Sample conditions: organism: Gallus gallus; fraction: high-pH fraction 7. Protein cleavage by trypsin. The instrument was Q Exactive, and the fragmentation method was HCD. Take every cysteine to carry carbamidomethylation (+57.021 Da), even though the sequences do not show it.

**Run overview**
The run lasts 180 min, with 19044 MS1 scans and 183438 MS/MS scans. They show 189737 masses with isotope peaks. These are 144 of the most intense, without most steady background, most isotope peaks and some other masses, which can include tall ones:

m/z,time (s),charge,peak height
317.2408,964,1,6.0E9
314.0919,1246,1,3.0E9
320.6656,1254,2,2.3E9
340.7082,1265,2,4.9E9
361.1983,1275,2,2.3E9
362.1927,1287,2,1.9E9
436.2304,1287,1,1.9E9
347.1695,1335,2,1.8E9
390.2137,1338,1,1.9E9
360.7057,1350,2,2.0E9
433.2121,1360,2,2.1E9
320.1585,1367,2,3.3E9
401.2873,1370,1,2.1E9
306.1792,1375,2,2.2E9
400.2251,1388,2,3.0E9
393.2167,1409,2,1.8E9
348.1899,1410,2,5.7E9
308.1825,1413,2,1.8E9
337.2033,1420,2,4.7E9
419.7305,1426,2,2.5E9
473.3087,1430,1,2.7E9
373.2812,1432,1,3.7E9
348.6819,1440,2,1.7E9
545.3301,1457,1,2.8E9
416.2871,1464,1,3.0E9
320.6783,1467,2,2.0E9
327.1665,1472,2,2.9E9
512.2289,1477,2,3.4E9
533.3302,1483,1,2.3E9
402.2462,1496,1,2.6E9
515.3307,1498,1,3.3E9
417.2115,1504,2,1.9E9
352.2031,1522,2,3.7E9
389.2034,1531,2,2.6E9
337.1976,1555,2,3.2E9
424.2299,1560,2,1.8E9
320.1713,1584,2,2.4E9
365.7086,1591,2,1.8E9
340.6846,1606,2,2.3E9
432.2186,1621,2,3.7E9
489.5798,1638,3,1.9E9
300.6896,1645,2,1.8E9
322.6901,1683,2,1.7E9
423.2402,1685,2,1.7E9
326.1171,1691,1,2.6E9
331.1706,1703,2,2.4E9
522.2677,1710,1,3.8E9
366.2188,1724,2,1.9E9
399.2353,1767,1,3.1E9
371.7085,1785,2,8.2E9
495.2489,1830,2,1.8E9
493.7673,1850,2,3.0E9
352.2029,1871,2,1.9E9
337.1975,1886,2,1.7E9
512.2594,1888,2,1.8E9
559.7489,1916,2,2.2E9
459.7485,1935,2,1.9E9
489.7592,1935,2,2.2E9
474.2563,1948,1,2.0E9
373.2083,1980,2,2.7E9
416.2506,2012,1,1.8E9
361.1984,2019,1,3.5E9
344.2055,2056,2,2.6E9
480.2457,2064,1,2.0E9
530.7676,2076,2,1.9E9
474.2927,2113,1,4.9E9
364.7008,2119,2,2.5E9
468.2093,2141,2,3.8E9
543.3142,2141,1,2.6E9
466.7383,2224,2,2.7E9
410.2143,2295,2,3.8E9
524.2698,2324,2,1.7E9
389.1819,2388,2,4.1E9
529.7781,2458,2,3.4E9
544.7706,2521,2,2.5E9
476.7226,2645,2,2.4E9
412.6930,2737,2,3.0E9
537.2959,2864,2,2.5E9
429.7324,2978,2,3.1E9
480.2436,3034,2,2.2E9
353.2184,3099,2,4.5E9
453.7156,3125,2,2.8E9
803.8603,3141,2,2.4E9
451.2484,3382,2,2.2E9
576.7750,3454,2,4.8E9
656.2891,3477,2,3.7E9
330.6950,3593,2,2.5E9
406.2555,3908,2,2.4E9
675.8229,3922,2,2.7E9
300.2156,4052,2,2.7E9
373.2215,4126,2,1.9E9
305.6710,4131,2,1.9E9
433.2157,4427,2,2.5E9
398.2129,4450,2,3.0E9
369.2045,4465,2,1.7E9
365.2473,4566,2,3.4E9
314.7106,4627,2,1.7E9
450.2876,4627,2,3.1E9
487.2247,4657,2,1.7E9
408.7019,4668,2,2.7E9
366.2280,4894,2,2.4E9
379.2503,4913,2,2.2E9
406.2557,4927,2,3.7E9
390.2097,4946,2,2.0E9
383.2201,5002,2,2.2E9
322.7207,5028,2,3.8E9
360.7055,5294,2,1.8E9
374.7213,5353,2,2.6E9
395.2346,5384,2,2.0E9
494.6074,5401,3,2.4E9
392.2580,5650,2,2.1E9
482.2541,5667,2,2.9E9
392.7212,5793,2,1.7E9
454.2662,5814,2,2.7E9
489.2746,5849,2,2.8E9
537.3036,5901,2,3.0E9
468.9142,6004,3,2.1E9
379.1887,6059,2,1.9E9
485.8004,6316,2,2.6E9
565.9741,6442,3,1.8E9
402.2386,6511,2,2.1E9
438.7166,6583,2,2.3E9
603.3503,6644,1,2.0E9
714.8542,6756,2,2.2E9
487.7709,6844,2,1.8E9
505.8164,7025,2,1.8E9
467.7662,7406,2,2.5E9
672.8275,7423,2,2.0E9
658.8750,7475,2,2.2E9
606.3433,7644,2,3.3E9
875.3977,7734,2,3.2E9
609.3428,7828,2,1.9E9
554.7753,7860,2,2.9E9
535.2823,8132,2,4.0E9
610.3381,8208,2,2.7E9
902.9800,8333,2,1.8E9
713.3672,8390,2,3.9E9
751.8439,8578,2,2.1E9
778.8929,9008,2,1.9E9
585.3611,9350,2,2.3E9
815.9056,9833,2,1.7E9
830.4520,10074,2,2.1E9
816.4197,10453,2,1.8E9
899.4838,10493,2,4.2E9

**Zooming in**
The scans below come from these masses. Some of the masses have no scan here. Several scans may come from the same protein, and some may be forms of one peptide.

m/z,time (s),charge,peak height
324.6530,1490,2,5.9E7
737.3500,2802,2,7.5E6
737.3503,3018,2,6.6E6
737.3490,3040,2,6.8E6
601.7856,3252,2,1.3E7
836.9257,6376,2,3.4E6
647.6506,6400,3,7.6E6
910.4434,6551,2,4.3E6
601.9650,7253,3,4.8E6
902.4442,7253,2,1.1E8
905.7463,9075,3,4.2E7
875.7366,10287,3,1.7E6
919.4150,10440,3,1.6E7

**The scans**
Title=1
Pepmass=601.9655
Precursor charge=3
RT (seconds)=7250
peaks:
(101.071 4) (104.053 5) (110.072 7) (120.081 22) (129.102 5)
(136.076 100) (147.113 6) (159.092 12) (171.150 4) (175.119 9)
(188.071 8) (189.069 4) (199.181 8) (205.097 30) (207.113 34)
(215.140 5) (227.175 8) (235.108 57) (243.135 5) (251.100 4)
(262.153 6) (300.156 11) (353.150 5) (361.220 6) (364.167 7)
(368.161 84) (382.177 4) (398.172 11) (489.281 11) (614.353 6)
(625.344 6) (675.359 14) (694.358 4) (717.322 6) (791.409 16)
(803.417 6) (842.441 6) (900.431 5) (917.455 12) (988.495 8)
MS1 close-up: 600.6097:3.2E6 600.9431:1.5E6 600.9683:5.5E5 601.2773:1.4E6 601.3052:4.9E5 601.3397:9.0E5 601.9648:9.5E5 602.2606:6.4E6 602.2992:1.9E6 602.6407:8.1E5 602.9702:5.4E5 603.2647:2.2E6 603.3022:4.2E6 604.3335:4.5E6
Fragment assignments: y1 = 175.119 | y2 = 262.153 | y3 = 361.220 | y4 = 489.281 | y5 = 675.359 | y6 = 803.417 | y7 = 917.455 | y8 = 988.495 | b2 = 189.069 | b7 = 717.322 | y7-NH3 = 900.431 | imm(Q) = 101.071 | imm(M) = 104.053 | imm(W) = 159.092
Interpretation: MGITAENVANQWQVSR
Certainty: very high
Protein: Acetyl-CoA acetyltransferase 2 (ACAT2, A0A8V0XH76)

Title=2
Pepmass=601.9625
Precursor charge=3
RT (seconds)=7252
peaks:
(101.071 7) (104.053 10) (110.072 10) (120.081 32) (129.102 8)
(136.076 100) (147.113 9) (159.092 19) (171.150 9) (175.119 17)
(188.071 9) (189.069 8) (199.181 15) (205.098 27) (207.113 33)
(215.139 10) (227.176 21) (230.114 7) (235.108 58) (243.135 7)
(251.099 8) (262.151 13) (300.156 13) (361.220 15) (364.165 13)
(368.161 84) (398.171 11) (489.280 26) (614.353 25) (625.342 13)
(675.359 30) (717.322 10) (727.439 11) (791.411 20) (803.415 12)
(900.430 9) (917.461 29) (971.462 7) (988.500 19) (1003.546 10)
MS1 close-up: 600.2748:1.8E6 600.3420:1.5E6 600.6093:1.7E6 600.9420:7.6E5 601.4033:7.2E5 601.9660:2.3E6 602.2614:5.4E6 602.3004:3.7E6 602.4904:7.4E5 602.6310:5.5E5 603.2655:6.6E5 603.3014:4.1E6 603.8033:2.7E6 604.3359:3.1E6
Same precursor as scan 1 and at about the same time. The peaks in common include that scan's y1, y2, y3, y4, y5, y6, y7 and y8.
Fragment assignments: y1 = 175.119 | y2 = 262.151 | y3 = 361.220 | y4 = 489.280 | y5 = 675.359 | y6 = 803.415 | y7 = 917.461 | y8 = 988.500 | b2 = 189.069 | b7 = 717.322 | y7-NH3 = 900.430 | y8-NH3 = 971.462 | imm(Q) = 101.071 | imm(M) = 104.053 | imm(W) = 159.092
Interpretation: MGITAENVANQWQVSR
Certainty: very high
Protein: Acetyl-CoA acetyltransferase 2 (ACAT2, A0A8V0XH76)

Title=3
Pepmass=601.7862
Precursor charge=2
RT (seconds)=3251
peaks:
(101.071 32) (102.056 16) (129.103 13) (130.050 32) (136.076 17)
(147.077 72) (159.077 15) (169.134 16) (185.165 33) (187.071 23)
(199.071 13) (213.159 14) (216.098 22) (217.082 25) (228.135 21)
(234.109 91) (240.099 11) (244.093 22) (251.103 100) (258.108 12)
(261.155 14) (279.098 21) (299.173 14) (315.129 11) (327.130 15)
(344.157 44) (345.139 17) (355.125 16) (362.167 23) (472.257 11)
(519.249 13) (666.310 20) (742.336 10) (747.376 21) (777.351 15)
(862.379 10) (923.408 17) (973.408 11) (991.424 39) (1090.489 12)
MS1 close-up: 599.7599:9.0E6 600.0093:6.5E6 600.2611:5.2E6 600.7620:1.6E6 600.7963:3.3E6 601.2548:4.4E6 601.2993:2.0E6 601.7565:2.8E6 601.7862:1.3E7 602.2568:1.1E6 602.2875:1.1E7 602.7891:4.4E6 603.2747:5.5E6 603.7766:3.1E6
Fragment assignments: y1 = 147.077 | y2 = 234.109 | y3 = 362.167 | b2 = 187.071 | b3 = 315.129 | b7 = 742.336 | y1-NH3 = 130.050 | y2-H2O = 216.098 | y2-NH3 = 217.082 | y3-H2O = 344.157 | y3-NH3 = 345.139 | a2 = 159.077 | int(VQ) = 228.135 | int(EQ-H2O) = 240.099 | int(QD) = 244.093 | int(EQ) = 258.108 | int(AVQ) = 299.173 | imm(Q) = 101.071 | imm(E) = 102.056
Interpretation: GEQDQLAVQSQ
Certainty: very high
Protein: Acetyl-CoA acetyltransferase 2 (ACAT2, A0A8V0XH76)

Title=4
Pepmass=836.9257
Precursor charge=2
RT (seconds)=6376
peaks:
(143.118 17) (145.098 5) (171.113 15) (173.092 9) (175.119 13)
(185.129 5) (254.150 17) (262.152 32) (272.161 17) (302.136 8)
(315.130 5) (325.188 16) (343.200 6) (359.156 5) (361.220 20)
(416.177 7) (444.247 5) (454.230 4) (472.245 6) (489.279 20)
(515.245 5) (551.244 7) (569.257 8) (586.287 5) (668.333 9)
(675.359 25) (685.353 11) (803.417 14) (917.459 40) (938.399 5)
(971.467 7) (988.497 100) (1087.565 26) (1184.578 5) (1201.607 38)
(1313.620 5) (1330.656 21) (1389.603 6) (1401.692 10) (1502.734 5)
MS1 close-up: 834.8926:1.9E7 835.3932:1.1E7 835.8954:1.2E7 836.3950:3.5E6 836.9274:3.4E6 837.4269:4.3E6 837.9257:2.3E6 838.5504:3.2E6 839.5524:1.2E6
Relative to scan 2, this peptide measures about 131.03 Da lighter. Recurring here: scan 2's y1, y2, y3, y4, y5, y6, y7 and y8. Moved by the same mass: that scan's b7 to 586.287 (b6 here).
Fragment assignments: y1 = 175.119 | y2 = 262.152 | y3 = 361.220 | y4 = 489.279 | y5 = 675.359 | y6 = 803.417 | y7 = 917.459 | y8 = 988.497 | y9 = 1087.565 | y10 = 1201.607 | y11 = 1330.656 | y12 = 1401.692 | y13 = 1502.734 | b2 = 171.113 | b3 = 272.161 | b4 = 343.200 | b5 = 472.245 | b6 = 586.287 | b7 = 685.353 | b11 = 1184.578 | y8-NH3 = 971.467 | y11-NH3 = 1313.620 | b3-H2O = 254.150 | b4-H2O = 325.188 | b5-H2O = 454.230 | b6-NH3 = 569.257 | b7-NH3 = 668.333 | a2 = 143.118 | a5 = 444.247 | int(TA-CO) = 145.098 | int(TA) = 173.092 | int(TAE) = 302.136 | int(AEN) = 315.130 | int(TAEN) = 416.177
Interpretation: GITAENVANQWQVSR
Certainty: very high
Protein: Acetyl-CoA acetyltransferase 2 (ACAT2, A0A8V0XH76)

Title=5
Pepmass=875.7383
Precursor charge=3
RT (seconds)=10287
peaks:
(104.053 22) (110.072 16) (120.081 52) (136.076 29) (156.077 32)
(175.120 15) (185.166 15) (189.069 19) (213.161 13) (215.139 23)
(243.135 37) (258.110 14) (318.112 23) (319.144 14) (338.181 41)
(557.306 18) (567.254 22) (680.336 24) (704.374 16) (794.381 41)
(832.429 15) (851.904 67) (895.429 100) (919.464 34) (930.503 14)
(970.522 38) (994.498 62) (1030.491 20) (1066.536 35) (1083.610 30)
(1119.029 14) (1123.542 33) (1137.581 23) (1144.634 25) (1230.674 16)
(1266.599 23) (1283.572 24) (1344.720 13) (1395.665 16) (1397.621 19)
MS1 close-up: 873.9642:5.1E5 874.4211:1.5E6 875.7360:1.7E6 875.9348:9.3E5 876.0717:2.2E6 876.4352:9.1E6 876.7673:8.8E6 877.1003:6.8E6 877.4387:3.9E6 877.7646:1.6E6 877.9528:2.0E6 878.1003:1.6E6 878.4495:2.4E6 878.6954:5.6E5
Fragment assignments: y1 = 156.077 | y2 = 319.144 | y19++ = 1119.029 | b2 = 189.069 | b3 = 318.112 | imm(M) = 104.053 | imm(H) = 110.072 | imm(F) = 120.081 | imm(Y) = 136.076
Interpretation: MGEASLQDTIIHDGLTDAFYQYH
Certainty: low
Protein: Acetyl-CoA acetyltransferase 2 (ACAT2, A0A8V0XH76), if the peptide is right

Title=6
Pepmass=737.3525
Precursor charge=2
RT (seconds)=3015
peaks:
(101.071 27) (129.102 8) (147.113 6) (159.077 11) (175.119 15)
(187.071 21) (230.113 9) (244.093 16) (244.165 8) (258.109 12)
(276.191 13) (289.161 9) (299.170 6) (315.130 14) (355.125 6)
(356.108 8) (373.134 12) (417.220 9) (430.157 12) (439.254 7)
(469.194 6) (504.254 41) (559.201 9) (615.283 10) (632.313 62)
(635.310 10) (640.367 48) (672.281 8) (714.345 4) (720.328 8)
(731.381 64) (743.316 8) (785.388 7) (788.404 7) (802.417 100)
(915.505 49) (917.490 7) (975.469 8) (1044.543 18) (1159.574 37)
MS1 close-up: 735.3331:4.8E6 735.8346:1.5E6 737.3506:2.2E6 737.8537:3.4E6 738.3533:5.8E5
Fragment assignments: y1 = 175.119 | y2 = 289.161 | y3 = 417.220 | y4 = 504.254 | y5 = 632.313 | y6 = 731.381 | y7 = 802.417 | y8 = 915.505 | y9 = 1044.543 | y10 = 1159.574 | b2 = 187.071 | b3 = 315.130 | b4 = 430.157 | b5 = 559.201 | b6 = 672.281 | b7 = 743.316 | y5-NH3 = 615.283 | y6-NH3 = 714.345 | y7-NH3 = 785.388 | y11-H2O++ = 635.310 | a2 = 159.077 | int(EQ-CO) = 230.113 | int(QD) = 244.093 | int(EQ) = 258.109 | int(AVQ) = 299.170 | int(EQD-H2O) = 355.125 | int(EQD) = 373.134 | imm(Q) = 101.071
Interpretation: GEQDQ[+0.9840]LAVQSQNR
Certainty: very high
Protein: Acetyl-CoA acetyltransferase 2 (ACAT2, A0A8V0XH76)

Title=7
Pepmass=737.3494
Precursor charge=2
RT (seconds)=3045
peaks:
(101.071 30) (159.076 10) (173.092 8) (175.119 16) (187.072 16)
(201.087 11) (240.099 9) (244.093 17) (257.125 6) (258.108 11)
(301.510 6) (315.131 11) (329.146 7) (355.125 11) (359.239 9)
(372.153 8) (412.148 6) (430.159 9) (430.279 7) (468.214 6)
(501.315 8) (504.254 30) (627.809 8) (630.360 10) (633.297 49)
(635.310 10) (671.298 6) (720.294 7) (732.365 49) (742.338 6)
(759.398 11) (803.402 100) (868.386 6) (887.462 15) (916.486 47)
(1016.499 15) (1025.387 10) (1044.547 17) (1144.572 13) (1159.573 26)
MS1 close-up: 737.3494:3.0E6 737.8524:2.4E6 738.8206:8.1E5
Same precursor as scan 6. A modification may sit on another residue here, which would move the fragments between the two sites. Shared peaks include that scan's b2, b3, b4, y1, y4, y9 and y10.
Fragment assignments: y1 = 175.119 | y4 = 504.254 | y5 = 633.297 | y6 = 732.365 | y7 = 803.402 | y8 = 916.486 | y9 = 1044.547 | y10 = 1159.573 | b2 = 187.072 | b3 = 315.131 | b4 = 430.159 | b6 = 671.298 | b7 = 742.338 | y11-H2O++ = 635.310 | b4-H2O = 412.148 | a2 = 159.076 | int(EQ-H2O) = 240.099 | int(QD) = 244.093 | int(EQ) = 258.108 | int(QDQ) = 372.153 | imm(Q) = 101.071
Interpretation: GEQDQLAVQ[+0.9840]SQNR
Certainty: high
Protein: Acetyl-CoA acetyltransferase 2 (ACAT2, A0A8V0XH76)

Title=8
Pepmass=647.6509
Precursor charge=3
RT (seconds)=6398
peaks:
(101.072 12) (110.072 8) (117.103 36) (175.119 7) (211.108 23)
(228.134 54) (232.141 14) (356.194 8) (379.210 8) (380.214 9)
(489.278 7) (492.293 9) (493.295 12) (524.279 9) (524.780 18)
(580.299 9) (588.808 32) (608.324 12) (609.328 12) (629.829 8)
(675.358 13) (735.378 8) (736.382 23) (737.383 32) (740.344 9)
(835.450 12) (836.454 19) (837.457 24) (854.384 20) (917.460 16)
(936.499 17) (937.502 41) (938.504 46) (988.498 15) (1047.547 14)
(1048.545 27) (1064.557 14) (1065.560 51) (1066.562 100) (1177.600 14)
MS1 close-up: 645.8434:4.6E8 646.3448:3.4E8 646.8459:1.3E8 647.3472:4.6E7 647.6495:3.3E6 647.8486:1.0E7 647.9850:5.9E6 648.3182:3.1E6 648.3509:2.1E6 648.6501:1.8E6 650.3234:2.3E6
Compared with scan 1, this peptide measures about 137.06 Da heavier. The peaks in common include scan 1's y1, y4, y5, y7 and y8. Moved by the same mass: that scan's b7 to 854.384 (b8 here).
Fragment assignments: y1 = 175.119 | y4 = 489.278 | y5 = 675.358 | y7 = 917.460 | y8 = 988.498 | b7 = 740.344 | b8 = 854.384 | b4-H2O++ = 211.108 | imm(Q) = 101.072 | imm(H) = 110.072
Interpretation: HMGITAENVANQWQVSR
Certainty: high
Protein: Acetyl-CoA acetyltransferase 2 (ACAT2, A0A8V0XH76)

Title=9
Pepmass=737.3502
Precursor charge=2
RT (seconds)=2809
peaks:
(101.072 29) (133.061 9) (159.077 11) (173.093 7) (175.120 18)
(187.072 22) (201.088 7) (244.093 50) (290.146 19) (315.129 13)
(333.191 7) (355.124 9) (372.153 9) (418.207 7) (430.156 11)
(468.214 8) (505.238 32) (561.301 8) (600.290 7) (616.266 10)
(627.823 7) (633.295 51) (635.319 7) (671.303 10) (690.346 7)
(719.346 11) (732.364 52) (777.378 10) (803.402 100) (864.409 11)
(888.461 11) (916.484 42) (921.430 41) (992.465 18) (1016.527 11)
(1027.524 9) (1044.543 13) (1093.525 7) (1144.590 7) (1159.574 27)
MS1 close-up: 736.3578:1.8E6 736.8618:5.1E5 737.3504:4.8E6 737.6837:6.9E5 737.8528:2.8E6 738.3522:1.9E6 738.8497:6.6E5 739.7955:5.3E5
The same precursor as scan 7, but 4 min earlier. A modification may sit on another residue here, which would move the fragments between the two sites. Recurring here: that scan's b6, y1, y5, y6, y7, y8, y9 and y10.
Fragment assignments: y1 = 175.120 | y2 = 290.146 | y3 = 418.207 | y4 = 505.238 | y5 = 633.295 | y6 = 732.364 | y7 = 803.402 | y8 = 916.484 | y9 = 1044.543 | y10 = 1159.574 | b2 = 187.072 | b3 = 315.129 | b4 = 430.156 | b6 = 671.303 | y5-NH3 = 616.266 | y9-NH3 = 1027.524 | y11-H2O++ = 635.319 | a2 = 159.077 | int(QD) = 244.093 | int(QDQ) = 372.153 | imm(Q) = 101.072
Interpretation: GEQDQLAVQSQN[+0.9840]R
Certainty: high
Protein: Acetyl-CoA acetyltransferase 2 (ACAT2, A0A8V0XH76)

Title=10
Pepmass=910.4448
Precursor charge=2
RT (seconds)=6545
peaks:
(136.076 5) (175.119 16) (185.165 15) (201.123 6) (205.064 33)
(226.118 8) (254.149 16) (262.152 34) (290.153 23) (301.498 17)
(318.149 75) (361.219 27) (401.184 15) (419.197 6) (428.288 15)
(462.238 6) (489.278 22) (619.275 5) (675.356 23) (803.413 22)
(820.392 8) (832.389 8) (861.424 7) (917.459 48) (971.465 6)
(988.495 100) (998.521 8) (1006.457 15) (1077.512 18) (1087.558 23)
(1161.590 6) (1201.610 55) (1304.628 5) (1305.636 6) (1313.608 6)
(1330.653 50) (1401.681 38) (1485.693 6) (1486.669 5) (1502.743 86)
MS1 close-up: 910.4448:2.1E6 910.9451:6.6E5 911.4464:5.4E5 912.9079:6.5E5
Against scan 1, this peptide measures about 16.00 Da heavier. The peaks in common include that scan's y1, y2, y3, y4, y5, y6, y7 and y8. Moved by the same mass: that scan's b2 to 205.064.
Fragment assignments: y1 = 175.119 | y2 = 262.152 | y3 = 361.219 | y4 = 489.278 | y5 = 675.356 | y6 = 803.413 | y7 = 917.459 | y8 = 988.495 | y9 = 1087.558 | y10 = 1201.610 | y11 = 1330.653 | y12 = 1401.681 | y13 = 1502.743 | b2 = 205.064 | b3 = 318.149 | b4 = 419.197 | b6 = 619.275 | b8 = 832.389 | y8-NH3 = 971.465 | y13-NH3 = 1485.693 | b3-CH4SO = 254.149 | b4-H2O = 401.184 | b12-H2O = 1313.608 | a3 = 290.153
Interpretation: M[+15.9949]GITAENVANQWQVSR
Certainty: very high
Protein: Acetyl-CoA acetyltransferase 2 (ACAT2, A0A8V0XH76)

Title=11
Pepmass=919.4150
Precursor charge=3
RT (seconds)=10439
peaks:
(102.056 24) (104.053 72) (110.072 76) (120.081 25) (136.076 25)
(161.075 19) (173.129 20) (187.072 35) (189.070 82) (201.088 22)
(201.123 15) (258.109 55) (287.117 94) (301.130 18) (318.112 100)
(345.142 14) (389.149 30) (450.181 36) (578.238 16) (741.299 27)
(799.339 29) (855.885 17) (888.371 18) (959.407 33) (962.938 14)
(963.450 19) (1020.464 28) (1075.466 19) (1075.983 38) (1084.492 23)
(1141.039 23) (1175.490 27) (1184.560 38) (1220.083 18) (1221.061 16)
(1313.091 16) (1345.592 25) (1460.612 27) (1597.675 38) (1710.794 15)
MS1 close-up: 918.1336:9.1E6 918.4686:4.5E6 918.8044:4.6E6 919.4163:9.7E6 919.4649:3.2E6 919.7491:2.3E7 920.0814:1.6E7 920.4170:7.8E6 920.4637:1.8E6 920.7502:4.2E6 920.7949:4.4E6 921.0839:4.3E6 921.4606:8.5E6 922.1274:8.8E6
Fragment assignments: y2 = 287.117 | y3 = 450.181 | y4 = 578.238 | y5 = 741.299 | y6 = 888.371 | y7 = 959.407 | y9 = 1175.490 | y11 = 1345.592 | y12 = 1460.612 | y13 = 1597.675 | y13++ = 799.339 | y14++ = 855.885 | y16++ = 962.938 | y17++ = 1020.464 | y18++ = 1084.492 | y19++ = 1141.039 | y20++ = 1184.560 | y21++ = 1220.083 | y23++ = 1313.091 | b2 = 189.070 | b3 = 318.112 | b4 = 389.149 | y18-NH3++ = 1075.983 | a2 = 161.075 | int(SL-CO) = 173.129 | int(GE) = 187.072 | int(EA) = 201.088 | int(SL) = 201.123 | int(GEA) = 258.109 | int(YH) = 301.130 | int(QDT) = 345.142 | imm(E) = 102.056 | imm(M) = 104.053 | imm(H) = 110.072 | imm(F) = 120.081 | imm(Y) = 136.076
Interpretation: MGEASLQDTIIHDGLTDAFYQYHM
Certainty: very high
Protein: Acetyl-CoA acetyltransferase 2 (ACAT2, A0A8V0XH76)

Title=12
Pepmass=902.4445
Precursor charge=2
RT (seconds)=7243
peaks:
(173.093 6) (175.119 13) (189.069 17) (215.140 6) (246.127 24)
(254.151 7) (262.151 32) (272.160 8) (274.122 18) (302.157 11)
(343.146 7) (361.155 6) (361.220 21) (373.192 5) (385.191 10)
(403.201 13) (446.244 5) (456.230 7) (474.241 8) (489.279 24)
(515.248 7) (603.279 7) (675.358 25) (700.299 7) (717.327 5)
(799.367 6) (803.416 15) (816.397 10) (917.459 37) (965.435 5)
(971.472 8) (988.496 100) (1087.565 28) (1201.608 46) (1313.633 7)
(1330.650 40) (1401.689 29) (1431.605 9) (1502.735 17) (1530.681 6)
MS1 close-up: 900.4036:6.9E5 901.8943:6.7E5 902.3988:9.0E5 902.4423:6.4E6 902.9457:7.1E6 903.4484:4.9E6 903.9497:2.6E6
Same neutral mass as scan 1, in a different charge state and at about the same time. Shared peaks include that scan's y1, y2, y3, y4, y5, y6, y7 and y8.
Fragment assignments: y1 = 175.119 | y2 = 262.151 | y3 = 361.220 | y4 = 489.279 | y5 = 675.358 | y6 = 803.416 | y7 = 917.459 | y8 = 988.496 | y9 = 1087.565 | y10 = 1201.608 | y11 = 1330.650 | y12 = 1401.689 | y13 = 1502.735 | b2 = 189.069 | b3 = 302.157 | b4 = 403.201 | b5 = 474.241 | b6 = 603.279 | b7 = 717.327 | b8 = 816.397 | y8-NH3 = 971.472 | y11-NH3 = 1313.633 | b4-H2O = 385.191 | b5-H2O = 456.230 | b7-NH3 = 700.299 | b8-NH3 = 799.367 | a5 = 446.244 | int(TA) = 173.093 | int(IT) = 215.140 | int(GIT-H2O) = 254.151 | int(GIT) = 272.160
Interpretation: MGITAENVANQWQVSR
Certainty: very high
Protein: Acetyl-CoA acetyltransferase 2 (ACAT2, A0A8V0XH76)

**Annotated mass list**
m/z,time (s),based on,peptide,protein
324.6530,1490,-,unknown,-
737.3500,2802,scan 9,GEQDQLAVQSQN[+0.9840]R,ACAT2
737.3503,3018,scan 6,GEQDQ[+0.9840]LAVQSQNR,ACAT2
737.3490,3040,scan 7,GEQDQLAVQ[+0.9840]SQNR,ACAT2
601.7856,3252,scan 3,GEQDQLAVQSQ,ACAT2
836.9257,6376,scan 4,GITAENVANQWQVSR,ACAT2
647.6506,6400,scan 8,HMGITAENVANQWQVSR,ACAT2
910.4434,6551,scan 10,M[+15.9949]GITAENVANQWQVSR,ACAT2
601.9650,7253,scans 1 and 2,MGITAENVANQWQVSR,ACAT2
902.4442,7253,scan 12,MGITAENVANQWQVSR,ACAT2
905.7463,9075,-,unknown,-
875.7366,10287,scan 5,MGEASLQDTIIHDGLTDAFYQYH (uncertain),"ACAT2, if the peptide is right"
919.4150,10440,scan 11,MGEASLQDTIIHDGLTDAFYQYHM,ACAT2

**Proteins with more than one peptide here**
- Scans 1, 2, 3, 4, 6, 7, 8, 9, 10, 11 and 12: 6 peptides of Acetyl-CoA acetyltransferase 2 (ACAT2, A0A8V0XH76). These scans cover residues 200-251 of its 459 residues. Scan 5 may belong here too.